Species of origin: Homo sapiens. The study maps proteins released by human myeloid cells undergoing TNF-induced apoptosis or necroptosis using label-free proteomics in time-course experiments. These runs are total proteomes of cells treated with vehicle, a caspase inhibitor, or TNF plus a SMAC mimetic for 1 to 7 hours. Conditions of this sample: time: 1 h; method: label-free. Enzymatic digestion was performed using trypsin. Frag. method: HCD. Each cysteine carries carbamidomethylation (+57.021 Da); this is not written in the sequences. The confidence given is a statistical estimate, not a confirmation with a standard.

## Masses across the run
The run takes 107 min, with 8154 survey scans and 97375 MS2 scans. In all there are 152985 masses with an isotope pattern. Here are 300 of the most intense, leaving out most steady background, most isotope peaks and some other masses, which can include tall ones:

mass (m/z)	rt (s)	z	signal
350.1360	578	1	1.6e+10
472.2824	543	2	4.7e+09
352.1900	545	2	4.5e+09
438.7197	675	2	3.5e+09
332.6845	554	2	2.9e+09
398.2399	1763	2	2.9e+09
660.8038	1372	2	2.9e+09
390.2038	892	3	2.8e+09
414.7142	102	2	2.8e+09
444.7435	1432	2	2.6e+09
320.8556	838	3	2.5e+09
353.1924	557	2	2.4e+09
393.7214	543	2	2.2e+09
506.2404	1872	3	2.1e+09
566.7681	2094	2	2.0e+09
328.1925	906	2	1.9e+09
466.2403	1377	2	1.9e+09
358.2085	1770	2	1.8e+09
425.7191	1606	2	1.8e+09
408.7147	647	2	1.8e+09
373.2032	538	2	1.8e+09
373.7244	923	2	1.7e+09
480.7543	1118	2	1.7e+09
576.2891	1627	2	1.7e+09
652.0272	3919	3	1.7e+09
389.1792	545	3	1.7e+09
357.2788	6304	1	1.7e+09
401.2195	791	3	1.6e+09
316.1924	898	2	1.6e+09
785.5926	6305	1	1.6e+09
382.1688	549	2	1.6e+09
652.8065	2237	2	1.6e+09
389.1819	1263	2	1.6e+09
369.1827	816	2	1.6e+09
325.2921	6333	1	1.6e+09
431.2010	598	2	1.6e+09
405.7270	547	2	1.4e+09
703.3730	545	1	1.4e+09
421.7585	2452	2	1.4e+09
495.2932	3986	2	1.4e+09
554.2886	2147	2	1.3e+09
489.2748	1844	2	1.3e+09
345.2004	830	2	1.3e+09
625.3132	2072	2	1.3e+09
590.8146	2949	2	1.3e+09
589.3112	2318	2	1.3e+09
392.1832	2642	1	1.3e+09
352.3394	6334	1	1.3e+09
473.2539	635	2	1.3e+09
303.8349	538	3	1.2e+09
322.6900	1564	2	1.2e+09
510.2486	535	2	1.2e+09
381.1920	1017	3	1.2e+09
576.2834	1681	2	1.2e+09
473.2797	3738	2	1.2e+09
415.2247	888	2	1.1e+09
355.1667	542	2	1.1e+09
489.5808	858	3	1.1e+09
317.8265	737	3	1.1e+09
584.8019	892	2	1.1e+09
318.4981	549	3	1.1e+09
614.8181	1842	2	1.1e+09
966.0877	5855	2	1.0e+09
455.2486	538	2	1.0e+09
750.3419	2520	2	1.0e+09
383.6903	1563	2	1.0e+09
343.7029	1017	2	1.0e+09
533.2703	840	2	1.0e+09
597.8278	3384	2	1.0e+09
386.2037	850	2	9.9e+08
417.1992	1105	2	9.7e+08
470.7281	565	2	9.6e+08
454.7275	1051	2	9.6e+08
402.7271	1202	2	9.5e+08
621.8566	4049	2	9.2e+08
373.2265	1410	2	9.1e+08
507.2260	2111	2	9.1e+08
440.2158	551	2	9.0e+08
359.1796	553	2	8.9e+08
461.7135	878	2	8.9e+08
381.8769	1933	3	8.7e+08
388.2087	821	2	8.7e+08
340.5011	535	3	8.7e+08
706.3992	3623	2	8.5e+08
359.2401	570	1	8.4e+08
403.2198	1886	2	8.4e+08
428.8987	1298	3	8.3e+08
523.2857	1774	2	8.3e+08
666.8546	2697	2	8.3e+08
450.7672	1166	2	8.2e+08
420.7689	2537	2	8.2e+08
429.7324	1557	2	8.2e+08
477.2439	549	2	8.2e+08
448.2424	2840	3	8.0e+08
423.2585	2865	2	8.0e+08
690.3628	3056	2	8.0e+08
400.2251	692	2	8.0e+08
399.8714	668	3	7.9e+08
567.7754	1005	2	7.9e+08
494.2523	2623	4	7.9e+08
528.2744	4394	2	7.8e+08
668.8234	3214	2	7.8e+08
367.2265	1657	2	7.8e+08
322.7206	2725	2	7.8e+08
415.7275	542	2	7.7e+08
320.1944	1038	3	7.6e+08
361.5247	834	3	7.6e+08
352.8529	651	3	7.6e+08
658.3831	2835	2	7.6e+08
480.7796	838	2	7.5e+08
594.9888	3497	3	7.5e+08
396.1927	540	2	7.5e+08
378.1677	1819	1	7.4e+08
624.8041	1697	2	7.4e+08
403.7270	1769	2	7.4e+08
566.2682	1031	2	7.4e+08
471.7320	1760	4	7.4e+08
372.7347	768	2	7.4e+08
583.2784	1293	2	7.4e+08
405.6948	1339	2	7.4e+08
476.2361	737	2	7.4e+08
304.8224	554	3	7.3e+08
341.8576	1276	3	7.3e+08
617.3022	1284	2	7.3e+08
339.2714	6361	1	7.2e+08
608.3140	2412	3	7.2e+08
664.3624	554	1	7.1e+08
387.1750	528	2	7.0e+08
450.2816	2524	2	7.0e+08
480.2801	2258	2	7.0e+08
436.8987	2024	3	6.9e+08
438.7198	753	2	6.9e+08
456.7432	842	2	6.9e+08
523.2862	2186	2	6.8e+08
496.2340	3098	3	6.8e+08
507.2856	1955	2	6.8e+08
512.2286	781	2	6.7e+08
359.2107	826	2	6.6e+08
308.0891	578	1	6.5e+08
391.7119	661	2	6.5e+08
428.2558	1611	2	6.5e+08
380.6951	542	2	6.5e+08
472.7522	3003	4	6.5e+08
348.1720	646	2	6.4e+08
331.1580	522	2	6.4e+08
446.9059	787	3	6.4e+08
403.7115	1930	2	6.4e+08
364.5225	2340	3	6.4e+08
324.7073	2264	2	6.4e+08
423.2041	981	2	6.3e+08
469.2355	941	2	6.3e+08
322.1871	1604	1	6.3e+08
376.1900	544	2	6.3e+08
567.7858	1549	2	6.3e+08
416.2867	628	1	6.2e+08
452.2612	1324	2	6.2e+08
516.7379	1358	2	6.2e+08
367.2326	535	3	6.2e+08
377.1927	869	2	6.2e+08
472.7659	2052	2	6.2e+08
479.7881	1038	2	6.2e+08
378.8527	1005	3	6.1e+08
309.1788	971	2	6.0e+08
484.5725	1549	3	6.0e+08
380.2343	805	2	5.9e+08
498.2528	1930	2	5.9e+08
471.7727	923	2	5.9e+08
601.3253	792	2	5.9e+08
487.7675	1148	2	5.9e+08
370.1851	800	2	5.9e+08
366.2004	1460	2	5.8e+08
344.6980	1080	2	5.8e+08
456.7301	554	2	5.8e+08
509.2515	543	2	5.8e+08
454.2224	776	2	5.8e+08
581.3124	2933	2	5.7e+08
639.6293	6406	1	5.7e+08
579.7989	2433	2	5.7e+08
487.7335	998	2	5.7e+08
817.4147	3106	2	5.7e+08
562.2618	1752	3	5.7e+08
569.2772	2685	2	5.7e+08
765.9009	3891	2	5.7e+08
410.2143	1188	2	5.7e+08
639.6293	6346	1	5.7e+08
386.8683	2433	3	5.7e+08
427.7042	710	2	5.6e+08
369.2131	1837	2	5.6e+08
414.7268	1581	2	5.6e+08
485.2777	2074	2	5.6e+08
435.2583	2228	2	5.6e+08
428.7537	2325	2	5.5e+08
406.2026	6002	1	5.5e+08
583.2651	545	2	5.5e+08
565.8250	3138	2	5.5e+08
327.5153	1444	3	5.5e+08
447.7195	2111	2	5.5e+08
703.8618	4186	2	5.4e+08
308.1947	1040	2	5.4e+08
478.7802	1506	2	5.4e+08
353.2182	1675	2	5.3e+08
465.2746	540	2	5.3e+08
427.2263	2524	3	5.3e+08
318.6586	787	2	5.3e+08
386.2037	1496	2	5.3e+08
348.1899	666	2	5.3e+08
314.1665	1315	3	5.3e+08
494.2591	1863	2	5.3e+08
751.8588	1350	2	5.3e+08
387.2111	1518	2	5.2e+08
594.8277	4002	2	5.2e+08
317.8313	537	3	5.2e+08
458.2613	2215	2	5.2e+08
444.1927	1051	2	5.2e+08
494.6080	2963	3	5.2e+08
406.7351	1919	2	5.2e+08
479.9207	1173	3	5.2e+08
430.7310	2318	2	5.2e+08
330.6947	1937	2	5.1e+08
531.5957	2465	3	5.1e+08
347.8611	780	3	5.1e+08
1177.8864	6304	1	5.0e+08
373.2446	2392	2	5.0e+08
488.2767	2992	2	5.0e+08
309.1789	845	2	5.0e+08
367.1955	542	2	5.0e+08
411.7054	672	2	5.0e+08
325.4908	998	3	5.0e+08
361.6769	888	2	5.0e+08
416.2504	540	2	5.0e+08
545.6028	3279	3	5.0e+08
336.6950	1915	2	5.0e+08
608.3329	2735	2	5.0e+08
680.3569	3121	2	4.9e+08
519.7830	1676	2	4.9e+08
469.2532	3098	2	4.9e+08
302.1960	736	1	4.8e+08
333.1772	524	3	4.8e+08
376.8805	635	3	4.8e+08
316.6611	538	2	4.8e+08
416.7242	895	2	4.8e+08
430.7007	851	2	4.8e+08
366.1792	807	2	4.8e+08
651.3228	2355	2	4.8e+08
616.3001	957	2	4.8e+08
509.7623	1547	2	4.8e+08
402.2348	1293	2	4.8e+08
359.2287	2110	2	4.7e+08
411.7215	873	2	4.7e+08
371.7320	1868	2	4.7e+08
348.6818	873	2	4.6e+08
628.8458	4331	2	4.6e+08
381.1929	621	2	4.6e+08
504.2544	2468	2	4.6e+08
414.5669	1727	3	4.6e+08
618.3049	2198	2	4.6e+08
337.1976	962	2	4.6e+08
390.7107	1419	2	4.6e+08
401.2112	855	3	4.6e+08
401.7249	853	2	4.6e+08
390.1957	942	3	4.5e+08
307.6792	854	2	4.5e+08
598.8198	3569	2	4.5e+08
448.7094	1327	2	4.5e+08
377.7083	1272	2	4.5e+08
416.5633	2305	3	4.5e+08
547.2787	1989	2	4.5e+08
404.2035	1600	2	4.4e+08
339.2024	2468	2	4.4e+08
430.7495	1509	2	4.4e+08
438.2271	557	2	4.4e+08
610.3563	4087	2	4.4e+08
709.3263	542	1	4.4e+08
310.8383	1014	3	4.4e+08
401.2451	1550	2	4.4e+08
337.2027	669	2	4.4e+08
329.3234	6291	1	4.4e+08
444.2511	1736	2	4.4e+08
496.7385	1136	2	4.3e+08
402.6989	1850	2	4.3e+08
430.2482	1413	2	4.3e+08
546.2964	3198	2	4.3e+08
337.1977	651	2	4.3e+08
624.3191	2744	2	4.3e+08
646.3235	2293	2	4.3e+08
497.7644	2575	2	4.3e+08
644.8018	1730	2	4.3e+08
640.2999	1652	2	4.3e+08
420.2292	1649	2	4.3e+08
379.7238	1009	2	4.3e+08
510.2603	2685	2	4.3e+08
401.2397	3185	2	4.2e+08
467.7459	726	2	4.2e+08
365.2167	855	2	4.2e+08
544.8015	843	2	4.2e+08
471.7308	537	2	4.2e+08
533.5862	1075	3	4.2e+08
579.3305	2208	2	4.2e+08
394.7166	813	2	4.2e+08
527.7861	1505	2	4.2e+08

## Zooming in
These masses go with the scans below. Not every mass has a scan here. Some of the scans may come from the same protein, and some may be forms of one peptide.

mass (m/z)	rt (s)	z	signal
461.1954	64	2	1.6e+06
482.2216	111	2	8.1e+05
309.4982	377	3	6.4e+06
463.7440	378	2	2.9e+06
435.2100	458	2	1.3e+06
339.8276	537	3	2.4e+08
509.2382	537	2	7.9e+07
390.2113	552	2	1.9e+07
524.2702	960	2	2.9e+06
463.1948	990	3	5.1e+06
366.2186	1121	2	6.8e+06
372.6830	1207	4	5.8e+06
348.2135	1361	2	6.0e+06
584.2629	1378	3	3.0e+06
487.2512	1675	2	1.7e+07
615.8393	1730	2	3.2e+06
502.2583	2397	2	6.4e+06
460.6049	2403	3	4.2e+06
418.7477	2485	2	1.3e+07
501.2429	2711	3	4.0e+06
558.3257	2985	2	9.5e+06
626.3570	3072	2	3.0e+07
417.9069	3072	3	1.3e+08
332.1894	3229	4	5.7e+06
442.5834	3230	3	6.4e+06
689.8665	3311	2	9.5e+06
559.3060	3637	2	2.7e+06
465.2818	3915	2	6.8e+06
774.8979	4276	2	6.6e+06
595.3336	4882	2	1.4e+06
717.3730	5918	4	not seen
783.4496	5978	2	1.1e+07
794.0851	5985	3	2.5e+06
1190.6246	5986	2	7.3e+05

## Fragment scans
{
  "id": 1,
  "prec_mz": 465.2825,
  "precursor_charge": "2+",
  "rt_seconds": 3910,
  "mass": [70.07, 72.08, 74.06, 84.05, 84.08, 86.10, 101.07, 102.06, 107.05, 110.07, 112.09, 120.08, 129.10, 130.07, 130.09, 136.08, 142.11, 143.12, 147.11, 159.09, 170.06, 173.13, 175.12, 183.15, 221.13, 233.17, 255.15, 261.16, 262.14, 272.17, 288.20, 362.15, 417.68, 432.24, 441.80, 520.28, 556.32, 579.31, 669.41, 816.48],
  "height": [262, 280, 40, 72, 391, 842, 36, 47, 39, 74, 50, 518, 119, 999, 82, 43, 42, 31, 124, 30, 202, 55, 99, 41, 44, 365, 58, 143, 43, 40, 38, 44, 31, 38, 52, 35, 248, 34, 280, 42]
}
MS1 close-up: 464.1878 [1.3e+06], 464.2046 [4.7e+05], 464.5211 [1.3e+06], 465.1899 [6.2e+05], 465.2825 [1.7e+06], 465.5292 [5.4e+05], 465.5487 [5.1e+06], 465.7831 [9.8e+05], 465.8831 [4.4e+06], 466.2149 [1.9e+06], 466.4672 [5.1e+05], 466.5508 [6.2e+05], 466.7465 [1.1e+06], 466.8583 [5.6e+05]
Sequence: LFIGNLPR
Reliability: 99%
Runners-up: none close
Peak annotations: P immonium at 70.07; L/I immonium at 86.10; R-17 immonium at 112.09; F immonium at 120.08; y1 at 175.12; a2 at 233.17; y2-17 at 255.15; b2 at 261.16; y2 at 272.17; y5 at 556.32; y6 at 669.41; y7 at 816.48

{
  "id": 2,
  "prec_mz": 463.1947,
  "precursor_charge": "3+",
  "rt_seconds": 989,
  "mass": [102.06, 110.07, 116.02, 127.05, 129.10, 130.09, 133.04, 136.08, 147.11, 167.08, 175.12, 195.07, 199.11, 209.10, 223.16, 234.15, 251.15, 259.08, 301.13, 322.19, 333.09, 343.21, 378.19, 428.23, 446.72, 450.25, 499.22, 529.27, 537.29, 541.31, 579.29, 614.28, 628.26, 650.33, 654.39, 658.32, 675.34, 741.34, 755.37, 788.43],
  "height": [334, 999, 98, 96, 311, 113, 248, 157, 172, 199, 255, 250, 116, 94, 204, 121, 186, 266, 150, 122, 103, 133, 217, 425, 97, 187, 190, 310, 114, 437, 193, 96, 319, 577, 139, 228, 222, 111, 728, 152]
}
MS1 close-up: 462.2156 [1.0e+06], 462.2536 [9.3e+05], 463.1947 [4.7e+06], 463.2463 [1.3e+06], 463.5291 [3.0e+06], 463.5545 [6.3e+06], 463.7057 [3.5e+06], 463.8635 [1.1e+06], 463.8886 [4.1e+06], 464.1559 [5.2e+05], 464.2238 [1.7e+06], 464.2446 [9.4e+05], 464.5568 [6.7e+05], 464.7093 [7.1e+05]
Sequence: CGDYHPEGEAPR
Reliability: 99%
Runners-up: none close
Peak annotations: E immonium at 102.06; H immonium at 110.07; a1 at 133.04; Y immonium at 136.08; y1 at 175.12; b3 at 333.09; y3 at 343.21; y7^2+ at 378.19; y8^2+ at 446.72; y5 at 529.27; y11^2+ at 614.28; y6 at 658.32; y7 at 755.37

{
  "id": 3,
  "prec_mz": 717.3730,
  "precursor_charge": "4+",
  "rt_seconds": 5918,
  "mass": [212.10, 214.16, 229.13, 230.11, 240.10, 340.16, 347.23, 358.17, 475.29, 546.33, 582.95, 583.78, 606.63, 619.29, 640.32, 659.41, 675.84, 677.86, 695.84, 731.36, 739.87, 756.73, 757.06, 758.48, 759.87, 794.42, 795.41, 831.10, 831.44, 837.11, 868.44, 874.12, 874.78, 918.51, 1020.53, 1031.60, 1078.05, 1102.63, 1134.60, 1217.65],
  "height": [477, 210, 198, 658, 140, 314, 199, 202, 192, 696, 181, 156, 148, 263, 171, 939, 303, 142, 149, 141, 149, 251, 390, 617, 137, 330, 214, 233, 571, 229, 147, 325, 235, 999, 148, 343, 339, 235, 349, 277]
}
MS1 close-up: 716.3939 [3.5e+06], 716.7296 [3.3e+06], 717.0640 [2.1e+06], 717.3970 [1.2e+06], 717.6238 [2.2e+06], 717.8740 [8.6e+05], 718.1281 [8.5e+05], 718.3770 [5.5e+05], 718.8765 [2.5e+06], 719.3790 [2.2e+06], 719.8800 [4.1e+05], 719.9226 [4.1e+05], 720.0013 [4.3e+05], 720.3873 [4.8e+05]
Sequence: GATQQILDEAERSLHDALCVLAQTVK
Reliability: 99%
Runners-up: none close
Peak annotations: b3-18 at 212.10; b3 at 230.11; b4-18 at 340.16; y3 at 347.23; b4 at 358.17; y4 at 475.29; y5 at 546.33; y6 at 659.41; y12^2+ at 677.86; y20^3+ at 756.73; y20^3+ M+1 at 757.06; y7 at 758.48; y21^3+ at 794.42; y22^3+ at 837.11; y8 at 918.51; y18^2+ at 1020.53; y9 at 1031.60; y19^2+ at 1078.05; y10 at 1102.63; y20^2+ at 1134.60; y11 at 1217.65

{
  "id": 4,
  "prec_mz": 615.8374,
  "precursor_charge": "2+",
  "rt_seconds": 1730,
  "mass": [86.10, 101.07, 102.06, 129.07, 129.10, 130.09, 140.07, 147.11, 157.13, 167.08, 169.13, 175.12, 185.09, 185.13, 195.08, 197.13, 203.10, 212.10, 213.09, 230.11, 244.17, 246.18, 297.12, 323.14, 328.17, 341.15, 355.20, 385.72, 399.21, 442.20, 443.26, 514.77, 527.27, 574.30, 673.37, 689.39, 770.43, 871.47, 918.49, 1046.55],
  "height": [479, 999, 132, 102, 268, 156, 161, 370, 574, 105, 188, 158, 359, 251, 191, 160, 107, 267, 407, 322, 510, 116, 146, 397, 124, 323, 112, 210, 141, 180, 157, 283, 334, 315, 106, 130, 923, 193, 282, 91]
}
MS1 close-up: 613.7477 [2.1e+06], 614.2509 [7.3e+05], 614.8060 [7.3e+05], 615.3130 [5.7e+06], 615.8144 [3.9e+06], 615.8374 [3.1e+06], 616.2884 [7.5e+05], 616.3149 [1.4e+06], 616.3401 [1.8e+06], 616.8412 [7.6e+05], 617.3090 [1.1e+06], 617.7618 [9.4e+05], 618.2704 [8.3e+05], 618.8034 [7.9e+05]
Sequence: ALQTQNSEIVK
Reliability: 99%
Runners-up: none close
Peak annotations: L/I immonium at 86.10; Q immonium at 101.07; E immonium at 102.06; y1-18 at 129.10; y1-17 at 130.09; y1 at 147.11; a2 at 157.13; b2 at 185.13; y2 at 246.18; y9-18^2+ at 514.77; y6 at 689.39; y8 at 918.49; y9 at 1046.55

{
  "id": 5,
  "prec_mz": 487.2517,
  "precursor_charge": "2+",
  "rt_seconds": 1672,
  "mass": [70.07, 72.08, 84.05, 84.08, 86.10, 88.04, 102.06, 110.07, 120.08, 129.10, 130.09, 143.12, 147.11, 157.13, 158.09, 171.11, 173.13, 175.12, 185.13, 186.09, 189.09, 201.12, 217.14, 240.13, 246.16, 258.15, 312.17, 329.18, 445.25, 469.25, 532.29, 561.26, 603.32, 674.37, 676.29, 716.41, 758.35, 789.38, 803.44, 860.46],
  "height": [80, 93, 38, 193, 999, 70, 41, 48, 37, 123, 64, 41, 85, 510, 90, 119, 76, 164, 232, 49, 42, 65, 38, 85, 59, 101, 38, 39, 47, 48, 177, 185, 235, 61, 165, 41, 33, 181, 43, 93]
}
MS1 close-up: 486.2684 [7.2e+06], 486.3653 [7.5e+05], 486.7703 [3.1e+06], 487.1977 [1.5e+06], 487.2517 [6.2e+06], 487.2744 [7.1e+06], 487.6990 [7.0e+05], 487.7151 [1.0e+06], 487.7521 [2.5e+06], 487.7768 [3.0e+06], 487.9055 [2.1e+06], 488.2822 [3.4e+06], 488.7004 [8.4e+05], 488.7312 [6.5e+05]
Sequence: AILDGEEAR
Reliability: 99%
Runners-up: none close
Peak annotations: E-18 immonium at 84.05; L/I immonium at 86.10; D immonium at 88.04; E immonium at 102.06; a2 at 157.13; y1-17 at 158.09; y1 at 175.12; b2 at 185.13; y2 at 246.16; y5 at 561.26; y6 at 676.29; y7 at 789.38

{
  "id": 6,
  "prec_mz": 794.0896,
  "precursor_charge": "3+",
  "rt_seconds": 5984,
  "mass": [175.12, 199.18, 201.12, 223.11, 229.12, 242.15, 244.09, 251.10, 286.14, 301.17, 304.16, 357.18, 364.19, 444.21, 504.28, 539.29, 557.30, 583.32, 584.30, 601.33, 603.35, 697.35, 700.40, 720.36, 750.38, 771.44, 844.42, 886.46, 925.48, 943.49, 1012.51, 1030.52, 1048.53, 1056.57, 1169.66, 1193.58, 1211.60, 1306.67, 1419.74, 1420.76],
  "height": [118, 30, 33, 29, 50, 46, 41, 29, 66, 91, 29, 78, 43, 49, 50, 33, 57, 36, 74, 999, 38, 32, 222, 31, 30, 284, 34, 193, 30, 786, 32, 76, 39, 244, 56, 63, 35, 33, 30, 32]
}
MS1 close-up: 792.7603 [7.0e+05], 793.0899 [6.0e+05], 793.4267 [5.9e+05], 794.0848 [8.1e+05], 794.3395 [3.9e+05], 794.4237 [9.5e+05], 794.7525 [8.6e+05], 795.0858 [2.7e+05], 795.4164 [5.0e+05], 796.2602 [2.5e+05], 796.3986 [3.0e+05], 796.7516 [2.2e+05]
Sequence: GALDSLGTFVSYLLGDAVPTVER
Reliability: 90%
Runners-up: none close
Peak annotations: y1 at 175.12; int SL at 201.12; int SY-28 at 223.11; int LD at 229.12; b3 at 242.15; int GDA at 244.09; int SY at 251.10; int LGD at 286.14; y5^2+ at 301.17; y2 at 304.16; b4 at 357.18; int SYL at 364.19; b5 at 444.21; y4 at 504.28; b6-18 at 539.29; b6 at 557.30; y5-18 at 583.32; y5-17 at 584.30; y5 at 601.33; b8-18 at 697.35; y6 at 700.40; y7 at 771.44; b9-18 at 844.42; y8 at 886.46; y9-18 at 925.48; y9 at 943.49; b11-18 at 1030.52; b11 at 1048.53; y10 at 1056.57; y11 at 1169.66; b12-18 at 1193.58; b12 at 1211.60; b13-18 at 1306.67

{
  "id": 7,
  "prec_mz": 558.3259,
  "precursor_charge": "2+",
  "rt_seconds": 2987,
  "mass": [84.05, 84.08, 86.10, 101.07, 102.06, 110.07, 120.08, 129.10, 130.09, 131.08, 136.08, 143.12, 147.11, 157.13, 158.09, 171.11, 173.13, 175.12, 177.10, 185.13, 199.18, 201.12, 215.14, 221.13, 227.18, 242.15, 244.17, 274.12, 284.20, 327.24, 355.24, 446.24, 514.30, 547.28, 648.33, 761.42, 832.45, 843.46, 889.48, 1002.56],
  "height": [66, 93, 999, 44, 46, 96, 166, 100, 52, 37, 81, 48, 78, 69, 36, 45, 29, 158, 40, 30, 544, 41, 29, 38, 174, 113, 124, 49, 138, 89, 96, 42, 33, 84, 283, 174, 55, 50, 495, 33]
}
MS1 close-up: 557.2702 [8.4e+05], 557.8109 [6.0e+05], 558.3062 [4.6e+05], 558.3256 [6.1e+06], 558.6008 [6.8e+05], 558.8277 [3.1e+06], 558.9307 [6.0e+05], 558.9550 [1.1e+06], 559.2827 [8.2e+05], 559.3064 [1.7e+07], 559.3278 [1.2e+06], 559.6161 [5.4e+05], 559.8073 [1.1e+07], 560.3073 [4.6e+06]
Sequence: LLGAITTAAER
Reliability: 99%
Runners-up: none close
Peak annotations: E-18 immonium at 84.05; L/I immonium at 86.10; E immonium at 102.06; int LG-28 at 143.12; int AI-28 at 157.13; y1-17 at 158.09; int LG at 171.11; y1 at 175.12; int AI at 185.13; a2 at 199.18; int IT at 215.14; b2 at 227.18; int LGA at 242.15; b3 at 284.20; a4 at 327.24; b4 at 355.24; y4 at 446.24; y5 at 547.28; y6 at 648.33; y7 at 761.42; y8 at 832.45; y9 at 889.48; y10 at 1002.56

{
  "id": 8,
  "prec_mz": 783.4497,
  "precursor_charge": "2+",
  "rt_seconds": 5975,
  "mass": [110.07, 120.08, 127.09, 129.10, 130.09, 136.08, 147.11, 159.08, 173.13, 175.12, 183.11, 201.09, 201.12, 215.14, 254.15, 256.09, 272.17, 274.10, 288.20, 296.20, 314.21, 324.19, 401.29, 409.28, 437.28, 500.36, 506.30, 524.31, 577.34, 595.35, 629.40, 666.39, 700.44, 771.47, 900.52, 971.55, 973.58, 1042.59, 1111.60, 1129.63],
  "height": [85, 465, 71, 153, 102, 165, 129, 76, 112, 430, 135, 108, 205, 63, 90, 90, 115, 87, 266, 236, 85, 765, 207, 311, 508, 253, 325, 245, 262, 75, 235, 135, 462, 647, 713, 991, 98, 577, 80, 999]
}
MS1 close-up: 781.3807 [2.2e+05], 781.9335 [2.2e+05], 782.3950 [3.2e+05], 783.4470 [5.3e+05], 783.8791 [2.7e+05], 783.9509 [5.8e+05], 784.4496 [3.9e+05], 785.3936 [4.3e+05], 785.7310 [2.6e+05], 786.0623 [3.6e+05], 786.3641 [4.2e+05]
Sequence: (pyro)-QVLLSAAEAAEVILR
Reliability: 99%
Runners-up: none close
Peak annotations: int SA at 159.08; int LS-28 at 173.13; y1 at 175.12; a2 at 183.11; int AE at 201.09; int LS at 201.12; y2 at 288.20; a3 at 296.20; int LLS at 314.21; b3 at 324.19; y3 at 401.29; a4 at 409.28; b4 at 437.28; y4 at 500.36; b5-18 at 506.30; b5 at 524.31; b6-18 at 577.34; b6 at 595.35; y5 at 629.40; b7 at 666.39; y6 at 700.44; y7 at 771.47; y8 at 900.52; y9 at 971.55; y10 at 1042.59; y11-18 at 1111.60; y11 at 1129.63

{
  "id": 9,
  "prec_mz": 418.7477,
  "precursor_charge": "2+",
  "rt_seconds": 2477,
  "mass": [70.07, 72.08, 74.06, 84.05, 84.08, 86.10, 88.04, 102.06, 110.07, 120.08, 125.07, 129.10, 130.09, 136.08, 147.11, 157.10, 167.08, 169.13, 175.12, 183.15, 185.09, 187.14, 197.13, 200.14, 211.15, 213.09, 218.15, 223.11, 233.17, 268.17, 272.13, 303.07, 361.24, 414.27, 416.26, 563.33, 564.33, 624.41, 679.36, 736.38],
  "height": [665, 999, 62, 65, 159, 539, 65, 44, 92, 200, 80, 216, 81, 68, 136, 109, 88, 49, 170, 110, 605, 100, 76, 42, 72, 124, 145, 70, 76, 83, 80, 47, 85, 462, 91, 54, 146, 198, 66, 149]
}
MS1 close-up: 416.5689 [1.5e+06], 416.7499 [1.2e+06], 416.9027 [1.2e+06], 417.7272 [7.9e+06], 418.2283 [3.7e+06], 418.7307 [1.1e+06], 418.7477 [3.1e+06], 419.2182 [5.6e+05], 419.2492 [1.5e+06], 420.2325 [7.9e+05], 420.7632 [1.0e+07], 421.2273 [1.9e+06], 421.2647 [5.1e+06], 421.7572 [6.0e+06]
Sequence: DPPIPVAK
Reliability: 99%
Runners-up: none close
Peak annotations: P immonium at 70.07; V immonium at 72.08; K-17 immonium at 84.08; L/I immonium at 86.10; a1 at 88.04; y1-18 at 129.10; y1-17 at 130.09; y1 at 147.11; int PV-28 at 169.13; int PI-28 at 183.15; a2 at 185.09; int PV at 197.13; y2-18 at 200.14; int PI at 211.15; b2 at 213.09; y2 at 218.15; int PVA at 268.17; y7^2+ at 361.24; y4 at 414.27; y6 at 624.41

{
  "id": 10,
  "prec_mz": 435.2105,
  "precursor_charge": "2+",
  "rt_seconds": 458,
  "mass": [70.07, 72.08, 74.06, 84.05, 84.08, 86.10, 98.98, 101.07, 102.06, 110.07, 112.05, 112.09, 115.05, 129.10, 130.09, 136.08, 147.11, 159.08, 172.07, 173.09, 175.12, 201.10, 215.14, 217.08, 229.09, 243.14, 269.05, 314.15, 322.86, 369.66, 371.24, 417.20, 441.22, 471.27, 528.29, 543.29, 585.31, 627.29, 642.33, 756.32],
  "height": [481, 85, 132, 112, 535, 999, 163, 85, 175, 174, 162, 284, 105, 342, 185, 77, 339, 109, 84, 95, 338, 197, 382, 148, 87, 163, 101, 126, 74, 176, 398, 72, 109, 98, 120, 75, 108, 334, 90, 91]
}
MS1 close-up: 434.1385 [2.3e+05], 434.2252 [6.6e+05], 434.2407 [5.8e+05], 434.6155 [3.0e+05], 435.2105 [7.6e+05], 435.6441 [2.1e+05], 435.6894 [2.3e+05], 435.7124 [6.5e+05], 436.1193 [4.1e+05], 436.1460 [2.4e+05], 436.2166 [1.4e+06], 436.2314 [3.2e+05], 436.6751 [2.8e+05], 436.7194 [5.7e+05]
Sequence: LEGEHER
Reliability: 90%
Runners-up: none close
Peak annotations: E-18 immonium at 84.05; L/I immonium at 86.10; E immonium at 102.06; H immonium at 110.07; R-17 immonium at 112.09; y1 at 175.12; a2 at 215.14; b2 at 243.14; y5^2+ at 314.15; y6-18^2+ at 369.66; y3 at 441.22; y5 at 627.29; y6 at 756.32

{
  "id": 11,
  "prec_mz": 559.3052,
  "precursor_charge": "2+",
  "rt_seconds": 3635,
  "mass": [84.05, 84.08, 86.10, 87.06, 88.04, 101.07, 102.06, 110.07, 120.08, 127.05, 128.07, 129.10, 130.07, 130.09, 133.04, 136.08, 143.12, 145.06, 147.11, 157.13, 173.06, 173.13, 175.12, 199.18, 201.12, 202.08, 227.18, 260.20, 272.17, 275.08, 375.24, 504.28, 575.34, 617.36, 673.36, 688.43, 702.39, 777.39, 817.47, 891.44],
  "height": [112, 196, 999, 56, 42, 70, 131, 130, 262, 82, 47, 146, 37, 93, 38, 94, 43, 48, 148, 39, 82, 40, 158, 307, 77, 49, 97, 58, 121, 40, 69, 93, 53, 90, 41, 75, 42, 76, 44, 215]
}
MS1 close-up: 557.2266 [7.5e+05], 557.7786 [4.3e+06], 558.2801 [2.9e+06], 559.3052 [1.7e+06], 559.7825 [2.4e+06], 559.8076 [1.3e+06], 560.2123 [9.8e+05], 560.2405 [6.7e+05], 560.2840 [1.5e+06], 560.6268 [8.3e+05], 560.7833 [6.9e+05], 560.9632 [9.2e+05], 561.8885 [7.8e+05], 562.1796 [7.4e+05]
Sequence: LLNCLESLR
Reliability: 99%
Runners-up: none close
Peak annotations: E-18 immonium at 84.05; L/I immonium at 86.10; N immonium at 87.06; E immonium at 102.06; C(cam) immonium at 133.04; int SL-28 at 173.13; y1 at 175.12; a2 at 199.18; int SL at 201.12; b2 at 227.18; int NC at 275.08; y3 at 375.24; y4 at 504.28; y5 at 617.36; y6 at 777.39; y7 at 891.44

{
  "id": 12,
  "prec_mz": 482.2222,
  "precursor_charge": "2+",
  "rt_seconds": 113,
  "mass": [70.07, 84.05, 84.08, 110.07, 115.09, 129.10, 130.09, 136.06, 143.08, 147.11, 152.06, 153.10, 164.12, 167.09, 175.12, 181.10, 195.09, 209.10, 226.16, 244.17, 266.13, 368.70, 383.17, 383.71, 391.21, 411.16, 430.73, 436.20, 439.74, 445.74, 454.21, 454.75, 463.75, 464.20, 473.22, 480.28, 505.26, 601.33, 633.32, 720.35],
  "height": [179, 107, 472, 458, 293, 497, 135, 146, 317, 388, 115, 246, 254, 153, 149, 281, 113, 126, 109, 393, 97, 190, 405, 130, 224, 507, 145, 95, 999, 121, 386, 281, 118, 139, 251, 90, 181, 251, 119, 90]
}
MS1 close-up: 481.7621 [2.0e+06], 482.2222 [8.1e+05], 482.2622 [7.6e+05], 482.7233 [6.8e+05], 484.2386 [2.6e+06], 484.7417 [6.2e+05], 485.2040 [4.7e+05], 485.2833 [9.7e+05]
Sequence: QDSGAGETAK
Reliability: 90%
Runners-up: none close
Peak annotations: E-18 immonium at 84.05; K-17 immonium at 84.08; y1-18 at 129.10; y1-17 at 130.09; y1 at 147.11; parent-18^2+ at 473.22; y5 at 505.26; y7 at 633.32; y8 at 720.35

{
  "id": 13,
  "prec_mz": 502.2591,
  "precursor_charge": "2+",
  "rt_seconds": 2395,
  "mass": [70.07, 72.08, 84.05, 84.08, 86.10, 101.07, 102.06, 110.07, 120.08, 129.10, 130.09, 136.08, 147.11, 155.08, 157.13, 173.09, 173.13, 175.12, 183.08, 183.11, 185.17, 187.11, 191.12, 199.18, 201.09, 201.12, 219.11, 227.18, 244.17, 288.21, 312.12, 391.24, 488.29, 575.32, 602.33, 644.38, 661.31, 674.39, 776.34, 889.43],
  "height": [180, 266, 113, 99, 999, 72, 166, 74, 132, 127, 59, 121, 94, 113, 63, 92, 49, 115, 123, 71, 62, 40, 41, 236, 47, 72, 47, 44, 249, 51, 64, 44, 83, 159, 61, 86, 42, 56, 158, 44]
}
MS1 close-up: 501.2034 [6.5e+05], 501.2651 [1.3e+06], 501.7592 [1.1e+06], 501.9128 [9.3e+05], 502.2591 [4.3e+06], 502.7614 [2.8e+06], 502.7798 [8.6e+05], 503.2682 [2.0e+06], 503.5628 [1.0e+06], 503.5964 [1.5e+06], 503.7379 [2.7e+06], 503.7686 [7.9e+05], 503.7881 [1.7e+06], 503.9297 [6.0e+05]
Sequence: EAEVSPFPK
Reliability: 99%
Runners-up: none close
Peak annotations: P immonium at 70.07; V immonium at 72.08; E-18 immonium at 84.05; K-17 immonium at 84.08; a1 at 102.06; F immonium at 120.08; y1-18 at 129.10; y1-17 at 130.09; y1 at 147.11; a2 at 173.09; b2-18 at 183.08; b2 at 201.09; y2 at 244.17; b3-18 at 312.12; y3 at 391.24; y4 at 488.29; y5 at 575.32; y6 at 674.39

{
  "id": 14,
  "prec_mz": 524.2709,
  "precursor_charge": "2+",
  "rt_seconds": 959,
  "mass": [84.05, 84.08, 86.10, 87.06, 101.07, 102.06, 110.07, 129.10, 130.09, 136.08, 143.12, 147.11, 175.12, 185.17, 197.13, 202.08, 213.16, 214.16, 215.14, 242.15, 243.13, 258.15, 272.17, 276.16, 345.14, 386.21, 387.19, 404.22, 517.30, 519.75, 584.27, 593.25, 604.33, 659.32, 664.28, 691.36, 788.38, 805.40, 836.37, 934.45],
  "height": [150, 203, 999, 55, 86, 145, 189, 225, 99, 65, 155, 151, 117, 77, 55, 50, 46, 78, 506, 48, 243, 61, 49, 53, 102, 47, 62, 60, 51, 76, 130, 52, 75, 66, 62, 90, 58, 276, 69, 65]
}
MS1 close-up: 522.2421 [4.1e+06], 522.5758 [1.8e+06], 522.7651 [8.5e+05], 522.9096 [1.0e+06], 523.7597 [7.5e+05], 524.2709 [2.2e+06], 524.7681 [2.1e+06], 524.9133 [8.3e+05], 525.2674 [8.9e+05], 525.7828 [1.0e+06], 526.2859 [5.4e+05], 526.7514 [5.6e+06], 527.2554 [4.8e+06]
Sequence: LENSSLQEK
Reliability: 99%
Runners-up: none close
Peak annotations: E-18 immonium at 84.05; K-17 immonium at 84.08; L/I immonium at 86.10; N immonium at 87.06; Q immonium at 101.07; E immonium at 102.06; y1-18 at 129.10; y1-17 at 130.09; y1 at 147.11; int NS at 202.08; int LQ-28 at 214.16; a2 at 215.14; int LQ at 242.15; b2 at 243.13; y2-18 at 258.15; y2 at 276.16; y3-18 at 386.21; y3-17 at 387.19; y3 at 404.22; y4 at 517.30; y5 at 604.33; y6 at 691.36; y7-17 at 788.38; y7 at 805.40; y8 at 934.45

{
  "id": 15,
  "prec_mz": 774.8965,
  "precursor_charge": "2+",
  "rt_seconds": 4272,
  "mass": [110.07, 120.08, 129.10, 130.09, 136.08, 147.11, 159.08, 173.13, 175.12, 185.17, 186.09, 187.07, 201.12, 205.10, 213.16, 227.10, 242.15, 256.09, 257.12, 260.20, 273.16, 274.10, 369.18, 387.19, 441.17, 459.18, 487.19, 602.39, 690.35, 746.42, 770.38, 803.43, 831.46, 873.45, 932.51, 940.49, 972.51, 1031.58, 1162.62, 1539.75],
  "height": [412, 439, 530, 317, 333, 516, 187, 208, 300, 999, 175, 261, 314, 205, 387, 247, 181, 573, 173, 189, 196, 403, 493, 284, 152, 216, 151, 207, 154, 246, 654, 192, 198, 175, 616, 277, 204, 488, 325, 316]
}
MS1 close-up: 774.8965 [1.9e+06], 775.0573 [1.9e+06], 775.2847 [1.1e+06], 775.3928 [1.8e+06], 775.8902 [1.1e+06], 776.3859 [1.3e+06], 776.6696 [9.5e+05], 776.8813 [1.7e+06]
Sequence: DASLMVTNDGATILK
Reliability: 90%
Runners-up: none close
Peak annotations: y1-18 at 129.10; y1-17 at 130.09; y1 at 147.11; a2 at 159.08; b2 at 187.07; b3-18 at 256.09; y2 at 260.20; b3 at 274.10; b4-18 at 369.18; b4 at 387.19; y6 at 602.39; y8 at 831.46; y9 at 932.51; y10 at 1031.58; y11 at 1162.62

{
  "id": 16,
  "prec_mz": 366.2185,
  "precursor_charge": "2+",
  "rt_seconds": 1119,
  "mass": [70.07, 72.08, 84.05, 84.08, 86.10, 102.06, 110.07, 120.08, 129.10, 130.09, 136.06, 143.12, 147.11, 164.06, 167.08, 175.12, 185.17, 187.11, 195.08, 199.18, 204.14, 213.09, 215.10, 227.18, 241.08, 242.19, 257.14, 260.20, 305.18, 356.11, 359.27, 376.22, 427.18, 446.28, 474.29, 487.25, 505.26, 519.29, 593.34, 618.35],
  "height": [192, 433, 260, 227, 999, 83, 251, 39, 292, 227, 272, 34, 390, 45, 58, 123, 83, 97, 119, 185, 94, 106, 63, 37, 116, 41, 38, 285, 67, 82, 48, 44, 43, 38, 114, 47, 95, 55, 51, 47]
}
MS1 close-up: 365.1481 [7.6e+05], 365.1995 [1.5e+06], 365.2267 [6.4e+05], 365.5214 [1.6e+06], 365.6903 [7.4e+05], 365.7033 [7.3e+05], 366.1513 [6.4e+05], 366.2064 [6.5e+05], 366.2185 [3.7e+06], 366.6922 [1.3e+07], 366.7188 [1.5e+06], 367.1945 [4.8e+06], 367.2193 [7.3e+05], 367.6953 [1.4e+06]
Sequence: LLEATGK
Reliability: 99%
Runners-up: none close
Peak annotations: E-18 immonium at 84.05; K-17 immonium at 84.08; L/I immonium at 86.10; E immonium at 102.06; y1-18 at 129.10; y1-17 at 130.09; y1 at 147.11; y2-17 at 187.11; a2 at 199.18; y2 at 204.14; b2 at 227.18; y3 at 305.18; y4 at 376.22; y5-18 at 487.25; y5 at 505.26; y6 at 618.35

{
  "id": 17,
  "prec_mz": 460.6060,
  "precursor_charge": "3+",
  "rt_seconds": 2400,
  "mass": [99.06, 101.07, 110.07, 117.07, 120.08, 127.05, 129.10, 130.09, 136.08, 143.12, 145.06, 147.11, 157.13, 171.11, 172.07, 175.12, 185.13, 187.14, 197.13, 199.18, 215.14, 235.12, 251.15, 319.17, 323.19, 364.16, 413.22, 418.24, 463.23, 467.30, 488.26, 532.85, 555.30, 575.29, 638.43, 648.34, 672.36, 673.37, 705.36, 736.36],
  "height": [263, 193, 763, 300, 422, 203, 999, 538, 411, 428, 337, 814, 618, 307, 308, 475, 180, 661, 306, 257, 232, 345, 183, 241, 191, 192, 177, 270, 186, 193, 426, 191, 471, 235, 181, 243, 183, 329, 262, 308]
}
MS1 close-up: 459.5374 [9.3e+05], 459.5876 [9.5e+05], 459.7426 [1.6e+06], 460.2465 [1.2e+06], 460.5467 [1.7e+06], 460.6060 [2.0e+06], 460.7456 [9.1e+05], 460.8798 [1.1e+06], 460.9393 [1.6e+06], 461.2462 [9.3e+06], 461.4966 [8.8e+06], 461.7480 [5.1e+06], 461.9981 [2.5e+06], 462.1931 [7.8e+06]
Sequence: GSGNLEAIHIIKK
Reliability: 90%
Runners-up: none close
Peak annotations: H immonium at 110.07; a2 at 117.07; b2-18 at 127.05; y1-18 at 129.10; y1-17 at 130.09; b2 at 145.06; y1 at 147.11; y8-18^2+ at 467.30; y9^2+ at 532.85; y5 at 638.43
Likely co-fragmented peptide: IPHEPVINSSNVHVGSR [z=4] - y1 at 175.12; y3 at 319.17; y4 at 418.24; y5 at 555.30; b6 at 673.37

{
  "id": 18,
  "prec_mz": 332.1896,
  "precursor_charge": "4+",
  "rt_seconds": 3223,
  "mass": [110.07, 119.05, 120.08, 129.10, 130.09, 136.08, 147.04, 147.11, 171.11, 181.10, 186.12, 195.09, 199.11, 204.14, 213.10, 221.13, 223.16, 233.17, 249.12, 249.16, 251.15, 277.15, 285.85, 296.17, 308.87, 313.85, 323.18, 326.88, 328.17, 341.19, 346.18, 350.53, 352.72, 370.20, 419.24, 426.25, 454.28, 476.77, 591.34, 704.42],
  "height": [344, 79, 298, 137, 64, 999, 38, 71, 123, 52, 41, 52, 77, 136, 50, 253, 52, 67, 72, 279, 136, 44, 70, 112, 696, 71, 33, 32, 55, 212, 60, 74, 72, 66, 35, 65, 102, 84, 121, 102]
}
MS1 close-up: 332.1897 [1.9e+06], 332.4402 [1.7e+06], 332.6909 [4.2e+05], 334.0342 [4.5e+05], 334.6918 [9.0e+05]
Sequence: IYPTFLHLHGK
Reliability: 99%
Runners-up: none close
Peak annotations: H immonium at 110.07; F immonium at 120.08; y1-18 at 129.10; y1-17 at 130.09; Y immonium at 136.08; y1 at 147.11; int PT-28 at 171.11; int PT-18 at 181.10; y2-18 at 186.12; int HG at 195.09; int PT at 199.11; y2 at 204.14; int TF-28 at 221.13; int LH-28 at 223.16; int TF at 249.12; a2 at 249.16; int LH at 251.15; b2 at 277.15; y5^2+ at 296.17; y3-18 at 323.18; int PTF-18 at 328.17; y3 at 341.19; int PTF at 346.18; y9^3+ at 350.53; y6^2+ at 352.72; y7^2+ at 426.25; y4 at 454.28; y8^2+ at 476.77; y5 at 591.34; y6 at 704.42

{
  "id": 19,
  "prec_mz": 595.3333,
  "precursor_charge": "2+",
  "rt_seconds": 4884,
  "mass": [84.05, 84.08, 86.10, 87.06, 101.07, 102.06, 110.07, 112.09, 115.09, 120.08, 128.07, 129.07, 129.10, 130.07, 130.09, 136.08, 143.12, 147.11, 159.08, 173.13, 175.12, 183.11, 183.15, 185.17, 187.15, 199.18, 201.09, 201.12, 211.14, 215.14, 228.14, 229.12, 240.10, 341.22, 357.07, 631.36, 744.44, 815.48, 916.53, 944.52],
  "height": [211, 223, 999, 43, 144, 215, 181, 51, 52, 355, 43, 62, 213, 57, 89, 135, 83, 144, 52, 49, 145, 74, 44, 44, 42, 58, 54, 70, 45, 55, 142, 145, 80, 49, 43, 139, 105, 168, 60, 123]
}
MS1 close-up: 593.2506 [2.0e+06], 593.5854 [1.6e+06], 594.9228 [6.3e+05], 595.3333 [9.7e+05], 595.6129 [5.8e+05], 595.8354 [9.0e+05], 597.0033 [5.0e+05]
Sequence: FRVLDLAEQV
Reliability: 75%
Runners-up: none close
Peak annotations: E-18 immonium at 84.05; L/I immonium at 86.10; Q immonium at 101.07; E immonium at 102.06; R-17 immonium at 112.09; F immonium at 120.08; int AE at 201.09; y2-18 at 228.14; y2-17 at 229.12; b5 at 631.36; b6 at 744.44; b7 at 815.48; a8 at 916.53; b8 at 944.52

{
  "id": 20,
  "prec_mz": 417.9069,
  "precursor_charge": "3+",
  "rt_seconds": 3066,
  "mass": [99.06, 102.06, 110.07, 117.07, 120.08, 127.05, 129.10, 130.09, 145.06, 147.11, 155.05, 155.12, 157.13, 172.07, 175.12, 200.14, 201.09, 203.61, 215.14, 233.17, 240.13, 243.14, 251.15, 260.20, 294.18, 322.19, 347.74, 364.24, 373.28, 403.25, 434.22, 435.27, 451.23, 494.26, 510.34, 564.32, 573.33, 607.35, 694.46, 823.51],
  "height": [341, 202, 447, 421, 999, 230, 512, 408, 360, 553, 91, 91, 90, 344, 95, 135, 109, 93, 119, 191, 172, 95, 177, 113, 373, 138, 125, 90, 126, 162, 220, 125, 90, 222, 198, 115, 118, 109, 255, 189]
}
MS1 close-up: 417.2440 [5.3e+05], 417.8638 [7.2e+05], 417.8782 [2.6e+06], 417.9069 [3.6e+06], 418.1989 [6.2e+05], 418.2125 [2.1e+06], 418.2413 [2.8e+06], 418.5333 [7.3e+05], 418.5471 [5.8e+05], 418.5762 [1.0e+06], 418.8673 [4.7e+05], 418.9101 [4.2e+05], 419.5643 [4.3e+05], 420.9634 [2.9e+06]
Against scan 17, this peptide measures about 128.10 Da lighter. Shared peaks include scan 17's b2 and y1. Shifted by that mass: that scan's y5 to 510.34 (y4 here).
Sequence: GSGNLEAIHIIK
Reliability: 99%
Runners-up: none close
Peak annotations: E immonium at 102.06; H immonium at 110.07; a2 at 117.07; b2-18 at 127.05; y1-18 at 129.10; y1-17 at 130.09; b2 at 145.06; y1 at 147.11; y2 at 260.20; int AIH at 322.19; y6^2+ at 347.74; int IHI at 364.24; y3 at 373.28; y7-18^2+ at 403.25; int AIHI at 435.27; int EAIH at 451.23; y4 at 510.34; y6 at 694.46; y7 at 823.51

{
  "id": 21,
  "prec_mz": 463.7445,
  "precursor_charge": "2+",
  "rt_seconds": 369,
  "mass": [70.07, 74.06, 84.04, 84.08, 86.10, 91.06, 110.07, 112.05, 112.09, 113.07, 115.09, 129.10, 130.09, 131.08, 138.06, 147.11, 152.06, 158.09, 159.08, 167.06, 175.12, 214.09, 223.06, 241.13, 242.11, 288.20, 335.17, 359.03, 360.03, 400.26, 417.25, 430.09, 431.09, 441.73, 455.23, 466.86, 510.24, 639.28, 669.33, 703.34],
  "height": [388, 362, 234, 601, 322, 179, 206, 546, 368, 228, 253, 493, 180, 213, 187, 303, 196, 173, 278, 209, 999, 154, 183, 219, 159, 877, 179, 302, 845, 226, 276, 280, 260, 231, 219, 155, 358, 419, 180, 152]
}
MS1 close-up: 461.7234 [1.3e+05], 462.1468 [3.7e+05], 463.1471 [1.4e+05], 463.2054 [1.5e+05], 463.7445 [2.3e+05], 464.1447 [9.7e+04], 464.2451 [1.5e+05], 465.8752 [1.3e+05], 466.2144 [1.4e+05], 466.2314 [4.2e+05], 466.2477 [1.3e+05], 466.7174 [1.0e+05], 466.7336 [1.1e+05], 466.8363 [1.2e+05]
Sequence: TRHDEIR
Reliability: 95%
Runners-up: none close
Peak annotations: a1 at 74.06; E-18 immonium at 84.04; L/I immonium at 86.10; H immonium at 110.07; R-17 immonium at 112.09; y1-17 at 158.09; y1 at 175.12; b2-17 at 241.13; y2 at 288.20; y5^2+ at 335.17; y3 at 417.25; parent-17^2+ at 455.23; b4 at 510.24; b5 at 639.28; y5 at 669.33

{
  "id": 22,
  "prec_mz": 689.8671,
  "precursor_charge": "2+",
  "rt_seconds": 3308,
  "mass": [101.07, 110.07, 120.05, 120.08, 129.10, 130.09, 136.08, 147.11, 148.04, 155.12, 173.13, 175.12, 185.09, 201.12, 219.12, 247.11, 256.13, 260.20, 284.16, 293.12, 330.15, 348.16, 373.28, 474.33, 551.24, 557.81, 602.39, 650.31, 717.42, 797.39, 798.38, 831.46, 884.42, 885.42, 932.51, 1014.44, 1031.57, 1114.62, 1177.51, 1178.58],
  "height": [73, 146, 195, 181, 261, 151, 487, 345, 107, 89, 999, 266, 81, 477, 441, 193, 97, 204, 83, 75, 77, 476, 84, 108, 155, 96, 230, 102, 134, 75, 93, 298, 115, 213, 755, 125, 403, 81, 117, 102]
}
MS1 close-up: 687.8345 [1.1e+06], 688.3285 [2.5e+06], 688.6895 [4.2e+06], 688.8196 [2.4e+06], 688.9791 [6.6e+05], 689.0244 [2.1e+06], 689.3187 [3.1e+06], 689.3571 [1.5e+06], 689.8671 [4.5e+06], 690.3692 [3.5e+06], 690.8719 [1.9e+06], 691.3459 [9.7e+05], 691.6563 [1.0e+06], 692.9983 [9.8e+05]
Relative to scan 15, this peptide measures about 170.06 Da lighter. Shared peaks include that scan's y1, y2, y6, y8, y9 and y10.
Sequence: SLM(ox)VTNDGATILK
Reliability: 99%
Runners-up: none close
Peak annotations: y1-18 at 129.10; y1-17 at 130.09; y1 at 147.11; a2 at 173.13; b2 at 201.12; int M(ox)V-28 at 219.12; int M(ox)V at 247.11; y2 at 260.20; b3-64 at 284.16; b3-18 at 330.15; b3 at 348.16; y3 at 373.28; y4 at 474.33; y6 at 602.39; y7 at 717.42; y8 at 831.46; y9 at 932.51; y10 at 1031.57; y11-64 at 1114.62

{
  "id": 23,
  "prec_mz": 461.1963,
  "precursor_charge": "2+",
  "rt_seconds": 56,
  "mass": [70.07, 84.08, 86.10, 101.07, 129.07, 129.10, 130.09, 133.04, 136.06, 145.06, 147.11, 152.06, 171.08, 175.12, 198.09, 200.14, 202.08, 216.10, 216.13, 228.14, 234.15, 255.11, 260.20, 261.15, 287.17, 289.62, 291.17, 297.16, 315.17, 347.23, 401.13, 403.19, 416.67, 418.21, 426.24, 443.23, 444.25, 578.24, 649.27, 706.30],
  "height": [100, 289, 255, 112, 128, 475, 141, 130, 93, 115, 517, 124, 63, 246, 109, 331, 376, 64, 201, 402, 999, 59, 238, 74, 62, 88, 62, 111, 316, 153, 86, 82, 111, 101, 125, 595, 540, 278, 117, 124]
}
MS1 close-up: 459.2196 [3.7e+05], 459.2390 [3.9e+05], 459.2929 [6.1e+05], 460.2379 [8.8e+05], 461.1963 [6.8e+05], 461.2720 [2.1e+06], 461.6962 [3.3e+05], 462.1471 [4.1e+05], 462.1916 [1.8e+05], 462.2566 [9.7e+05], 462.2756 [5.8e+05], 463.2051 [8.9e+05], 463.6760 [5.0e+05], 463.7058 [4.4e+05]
Sequence: AGSGACQDR
Reliability: 99%
Runners-up: none close
Peak annotations: a2 at 101.07; b2 at 129.07; C(cam) immonium at 133.04; y1 at 175.12; b3-18 at 198.09; b3 at 216.10; b4-18 at 255.11; y4^2+ at 289.62; y8-18^2+ at 416.67; y3 at 418.21; y4 at 578.24; y5 at 649.27; y6 at 706.30

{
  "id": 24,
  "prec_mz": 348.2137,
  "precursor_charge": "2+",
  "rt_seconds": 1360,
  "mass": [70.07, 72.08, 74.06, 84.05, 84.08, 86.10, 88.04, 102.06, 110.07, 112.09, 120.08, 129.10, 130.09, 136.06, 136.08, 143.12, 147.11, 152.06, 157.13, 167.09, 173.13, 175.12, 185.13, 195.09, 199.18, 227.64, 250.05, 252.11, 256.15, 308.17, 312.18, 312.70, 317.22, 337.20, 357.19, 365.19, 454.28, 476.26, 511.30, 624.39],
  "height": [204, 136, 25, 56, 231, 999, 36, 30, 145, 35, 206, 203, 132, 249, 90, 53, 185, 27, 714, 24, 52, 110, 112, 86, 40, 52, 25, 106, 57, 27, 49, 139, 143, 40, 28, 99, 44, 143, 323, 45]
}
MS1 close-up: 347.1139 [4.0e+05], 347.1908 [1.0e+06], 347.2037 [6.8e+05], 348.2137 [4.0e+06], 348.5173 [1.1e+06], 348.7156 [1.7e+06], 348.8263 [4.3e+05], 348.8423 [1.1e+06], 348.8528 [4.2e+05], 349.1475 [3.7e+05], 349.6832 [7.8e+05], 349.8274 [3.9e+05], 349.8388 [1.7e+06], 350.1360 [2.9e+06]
Sequence: ALGHGLK
Reliability: 95%
Runners-up: none close
Peak annotations: K-17 immonium at 84.08; L/I immonium at 86.10; H immonium at 110.07; y1-18 at 129.10; y1-17 at 130.09; y1 at 147.11; a2 at 157.13; int GH-28 at 167.09; b2 at 185.13; int GH at 195.09; y4^2+ at 227.64; int GHG at 252.11; y5^2+ at 256.15; int LGH at 308.17; y6^2+ at 312.70; y3 at 317.22; int LGHG at 365.19; y4 at 454.28; y5 at 511.30; y6 at 624.39

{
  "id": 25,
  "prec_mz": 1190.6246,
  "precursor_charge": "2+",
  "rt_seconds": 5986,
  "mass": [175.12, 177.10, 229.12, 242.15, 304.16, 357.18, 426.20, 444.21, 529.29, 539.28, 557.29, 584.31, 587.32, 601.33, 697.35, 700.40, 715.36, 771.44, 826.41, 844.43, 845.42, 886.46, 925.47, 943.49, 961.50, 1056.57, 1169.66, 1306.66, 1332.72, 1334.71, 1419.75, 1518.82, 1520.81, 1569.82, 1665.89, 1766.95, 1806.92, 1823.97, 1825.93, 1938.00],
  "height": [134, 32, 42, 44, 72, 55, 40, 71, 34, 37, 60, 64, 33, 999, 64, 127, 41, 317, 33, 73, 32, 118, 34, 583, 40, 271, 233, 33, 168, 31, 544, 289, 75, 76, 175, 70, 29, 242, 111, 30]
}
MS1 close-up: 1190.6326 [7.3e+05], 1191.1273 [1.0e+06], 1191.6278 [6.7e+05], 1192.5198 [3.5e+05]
Same neutral mass as scan 6, in a different charge state and at about the same time. The peaks in common include scan 6's y2, y5, y6, y7, y8, y9, y10 and y11.
Sequence: GALDSLGTFVSYLLGDAVPTVER
Reliability: 99%
Runners-up: none close
Peak annotations: y1 at 175.12; int LD at 229.12; b3 at 242.15; y2 at 304.16; b4 at 357.18; b5-18 at 426.20; b5 at 444.21; b6-18 at 539.28; b6 at 557.29; y5-17 at 584.31; y5 at 601.33; b8-18 at 697.35; y6 at 700.40; b8 at 715.36; y7 at 771.44; b9-18 at 844.43; y8 at 886.46; y9-18 at 925.47; y9 at 943.49; b10 at 961.50; y10 at 1056.57; y11 at 1169.66; b13-18 at 1306.66; y12 at 1332.72; y13 at 1419.75; y14 at 1518.82; y15 at 1665.89; y16 at 1766.95; y17-17 at 1806.92; y17 at 1823.97

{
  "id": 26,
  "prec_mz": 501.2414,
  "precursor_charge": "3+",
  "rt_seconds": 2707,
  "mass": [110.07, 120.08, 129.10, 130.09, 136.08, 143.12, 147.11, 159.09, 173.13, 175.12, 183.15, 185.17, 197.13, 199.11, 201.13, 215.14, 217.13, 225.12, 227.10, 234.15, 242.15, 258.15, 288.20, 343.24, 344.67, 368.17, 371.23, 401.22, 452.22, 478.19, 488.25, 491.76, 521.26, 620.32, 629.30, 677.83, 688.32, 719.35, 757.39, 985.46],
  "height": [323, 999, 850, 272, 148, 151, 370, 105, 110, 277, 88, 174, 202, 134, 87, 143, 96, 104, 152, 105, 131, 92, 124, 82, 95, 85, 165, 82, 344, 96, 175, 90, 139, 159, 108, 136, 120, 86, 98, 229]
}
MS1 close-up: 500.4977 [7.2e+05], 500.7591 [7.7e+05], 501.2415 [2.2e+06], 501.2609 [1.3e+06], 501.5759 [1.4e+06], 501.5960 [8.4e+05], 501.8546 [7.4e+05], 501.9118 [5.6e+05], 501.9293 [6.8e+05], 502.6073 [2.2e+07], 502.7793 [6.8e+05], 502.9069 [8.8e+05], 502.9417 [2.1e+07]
Sequence: FPEELEHVESASK
Reliability: 90%
Runners-up: none close
Peak annotations: H immonium at 110.07; F immonium at 120.08; y1-18 at 129.10; y1-17 at 130.09; y1 at 147.11; a2 at 217.13; y2 at 234.15; y12^3+ at 452.22; y5 at 521.26; y11^2+ at 629.30; y12^2+ at 677.83; y7 at 757.39

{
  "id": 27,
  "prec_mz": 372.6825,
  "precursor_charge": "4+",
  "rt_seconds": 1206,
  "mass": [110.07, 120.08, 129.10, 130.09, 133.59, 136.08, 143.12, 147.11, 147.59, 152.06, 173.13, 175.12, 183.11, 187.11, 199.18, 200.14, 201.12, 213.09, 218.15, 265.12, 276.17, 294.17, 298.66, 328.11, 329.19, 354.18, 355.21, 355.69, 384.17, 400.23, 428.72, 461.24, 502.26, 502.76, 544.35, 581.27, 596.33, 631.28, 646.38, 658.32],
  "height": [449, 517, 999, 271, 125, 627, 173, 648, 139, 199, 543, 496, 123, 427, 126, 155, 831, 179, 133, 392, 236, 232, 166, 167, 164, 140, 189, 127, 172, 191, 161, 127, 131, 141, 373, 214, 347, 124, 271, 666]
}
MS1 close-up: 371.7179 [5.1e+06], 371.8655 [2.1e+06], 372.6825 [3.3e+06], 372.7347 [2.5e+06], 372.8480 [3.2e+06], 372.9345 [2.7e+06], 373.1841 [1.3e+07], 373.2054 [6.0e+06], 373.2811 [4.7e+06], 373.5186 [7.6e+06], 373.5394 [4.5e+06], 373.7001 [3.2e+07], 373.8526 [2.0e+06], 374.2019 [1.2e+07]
Sequence: RHLEFSHDQYR
Reliability: 45%
Runners-up: EYIYMHFGEVAK selected as M+1 (10%)
The fragments do not clearly separate these candidates.
Peak annotations for the leading candidate: H immonium at 110.07; F immonium at 120.08; Y immonium at 136.08; b2^2+ at 147.59; y1 at 175.12; b2 at 294.17; y4 at 581.27

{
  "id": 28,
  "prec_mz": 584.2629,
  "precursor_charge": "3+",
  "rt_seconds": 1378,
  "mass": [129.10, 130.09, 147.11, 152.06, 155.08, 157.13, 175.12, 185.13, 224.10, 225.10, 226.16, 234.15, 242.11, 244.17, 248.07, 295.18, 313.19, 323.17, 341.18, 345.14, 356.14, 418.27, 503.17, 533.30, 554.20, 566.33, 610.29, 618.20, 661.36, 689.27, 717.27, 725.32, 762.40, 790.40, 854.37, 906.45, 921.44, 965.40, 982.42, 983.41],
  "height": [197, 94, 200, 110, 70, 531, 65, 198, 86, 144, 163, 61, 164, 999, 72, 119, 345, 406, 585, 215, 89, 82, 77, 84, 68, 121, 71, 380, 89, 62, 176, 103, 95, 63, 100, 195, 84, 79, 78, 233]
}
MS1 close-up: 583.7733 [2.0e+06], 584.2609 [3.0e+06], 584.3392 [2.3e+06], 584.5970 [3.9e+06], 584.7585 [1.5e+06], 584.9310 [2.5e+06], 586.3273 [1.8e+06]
Sequence: SHMM(ox)DVQGSTQDSAIK
Reliability: 90%
Runners-up: SHM(ox)MDVQGSTQDSAIK (10%)
Localization is not certain.
Peak annotations for the leading candidate: y1-18 at 129.10; y1-17 at 130.09; y1 at 147.11; b2 at 225.10; int TQD at 345.14; b3 at 356.14; y4 at 418.27; b4 at 503.17; y5 at 533.30; b5-64 at 554.20; b5 at 618.20; y6 at 661.36; a6 at 689.27; b6 at 717.27; y7 at 762.40; y9 at 906.45

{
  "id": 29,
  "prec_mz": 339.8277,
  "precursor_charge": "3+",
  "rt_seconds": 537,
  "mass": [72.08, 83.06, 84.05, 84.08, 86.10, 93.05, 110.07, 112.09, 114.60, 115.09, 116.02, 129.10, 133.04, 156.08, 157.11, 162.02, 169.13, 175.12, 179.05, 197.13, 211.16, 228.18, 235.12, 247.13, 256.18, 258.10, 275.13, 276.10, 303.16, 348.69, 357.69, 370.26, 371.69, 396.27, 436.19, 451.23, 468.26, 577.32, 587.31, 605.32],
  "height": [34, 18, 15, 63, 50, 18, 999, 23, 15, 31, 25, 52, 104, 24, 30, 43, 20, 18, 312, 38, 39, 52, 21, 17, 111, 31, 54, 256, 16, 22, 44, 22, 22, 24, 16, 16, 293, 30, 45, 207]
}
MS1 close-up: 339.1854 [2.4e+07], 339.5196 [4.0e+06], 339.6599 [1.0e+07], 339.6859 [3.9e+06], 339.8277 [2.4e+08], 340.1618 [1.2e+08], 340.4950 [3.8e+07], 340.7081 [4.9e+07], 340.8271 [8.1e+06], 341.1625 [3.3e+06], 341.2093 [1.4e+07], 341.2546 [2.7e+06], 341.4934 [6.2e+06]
Sequence: RVPDHHPC
Reliability: 99%
Runners-up: none close
Peak annotations: V immonium at 72.08; H immonium at 110.07; R-17 immonium at 112.09; C(cam) immonium at 133.04; int VP-28 at 169.13; y1 at 179.05; int VP at 197.13; a2 at 228.18; int HP at 235.12; int HH-28 at 247.13; b2 at 256.18; int HH at 275.13; y2 at 276.10; b5^2+ at 303.16; b6^2+ at 371.69; b4-17 at 451.23; b4 at 468.26; a5 at 577.32; b5-18 at 587.31; b5 at 605.32

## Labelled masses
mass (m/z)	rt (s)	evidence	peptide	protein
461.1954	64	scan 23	AGSGACQDR	APOBR
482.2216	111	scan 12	QDSGAGETAK	APOBR
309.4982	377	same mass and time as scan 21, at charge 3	TRHDEIR	PTTG1IP
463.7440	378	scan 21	TRHDEIR	PTTG1IP
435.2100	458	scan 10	LEGEHER	ZC3H13
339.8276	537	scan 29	RVPDHHPC	CCT2
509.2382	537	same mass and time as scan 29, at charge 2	RVPDHHPC	CCT2
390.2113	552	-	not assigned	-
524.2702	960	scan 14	LENSSLQEK	HMMR
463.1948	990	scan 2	CGDYHPEGEAPR	APOBR
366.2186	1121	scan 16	LLEATGK	APOBR (or a close relative)
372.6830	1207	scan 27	RHLEFSHDQYR (only a guess)	NANS, if the peptide is right
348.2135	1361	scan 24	ALGHGLK	SSRP1
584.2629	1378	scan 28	SHMM(ox)DVQGSTQDSAIK (site uncertain)	PDIA4
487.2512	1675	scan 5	AILDGEEAR	APOBR
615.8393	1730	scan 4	ALQTQNSEIVK	MTF2
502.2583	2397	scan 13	EAEVSPFPK	APOBR
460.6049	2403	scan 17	GSGNLEAIHIIKK	CCT2
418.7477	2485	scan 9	DPPIPVAK	PDIA4
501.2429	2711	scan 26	FPEELEHVESASK	DIAPH2
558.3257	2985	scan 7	LLGAITTAAER	DIAPH2
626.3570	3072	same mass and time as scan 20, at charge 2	GSGNLEAIHIIK	CCT2
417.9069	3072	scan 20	GSGNLEAIHIIK	CCT2
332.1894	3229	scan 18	IYPTFLHLHGK	SSRP1
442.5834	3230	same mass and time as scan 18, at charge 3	IYPTFLHLHGK	SSRP1
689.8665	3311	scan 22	SLM(ox)VTNDGATILK	CCT2
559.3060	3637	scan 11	LLNCLESLR	DIAPH2
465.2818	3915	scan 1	LFIGNLPR	RBM4 (or a close relative)
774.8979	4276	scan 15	DASLMVTNDGATILK	CCT2
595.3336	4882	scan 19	FRVLDLAEQV (uncertain)	RBM17, if the peptide is right
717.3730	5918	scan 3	GATQQILDEAERSLHDALCVLAQTVK	CCT2
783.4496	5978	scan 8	(pyro)-QVLLSAAEAAEVILR	CCT2
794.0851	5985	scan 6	GALDSLGTFVSYLLGDAVPTVER	APOBR
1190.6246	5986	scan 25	GALDSLGTFVSYLLGDAVPTVER	APOBR

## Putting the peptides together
- Scans 2, 5, 6, 12, 13, 16, 23 and 25: 7 peptides of Apolipoprotein B receptor (APOBR, Q0VD83). These scans cover residues 17-39, 116-125, 144-152, 294-302, 399-405, 418-426 and 904-915 of its 1097 residues. 1 of the peptides could also come from a close relative.
- Scans 3, 8, 15, 17, 20, 22 and 29: 7 peptides of T-complex protein 1 subunit beta (CCT2, P78371). These scans cover residues 58-72, 192-204, 377-402, 502-516 and 528-535 of its 535 residues.
- Scans 7, 11 and 26: 3 peptides of Protein diaphanous homolog 2 (DIAPH2, O60879). These scans cover residues 179-187, 294-304 and 894-906 of its 1101 residues.
- Scans 9 and 28: 2 peptides of Protein disulfide-isomerase A4 (PDIA4, P13667). These scans cover residues 112-119 and 371-386 of its 645 residues.
- Scans 18 and 24: 2 peptides of FACT complex subunit SSRP1 (SSRP1, Q08945). These scans cover residues 57-63 and 218-228 of its 709 residues.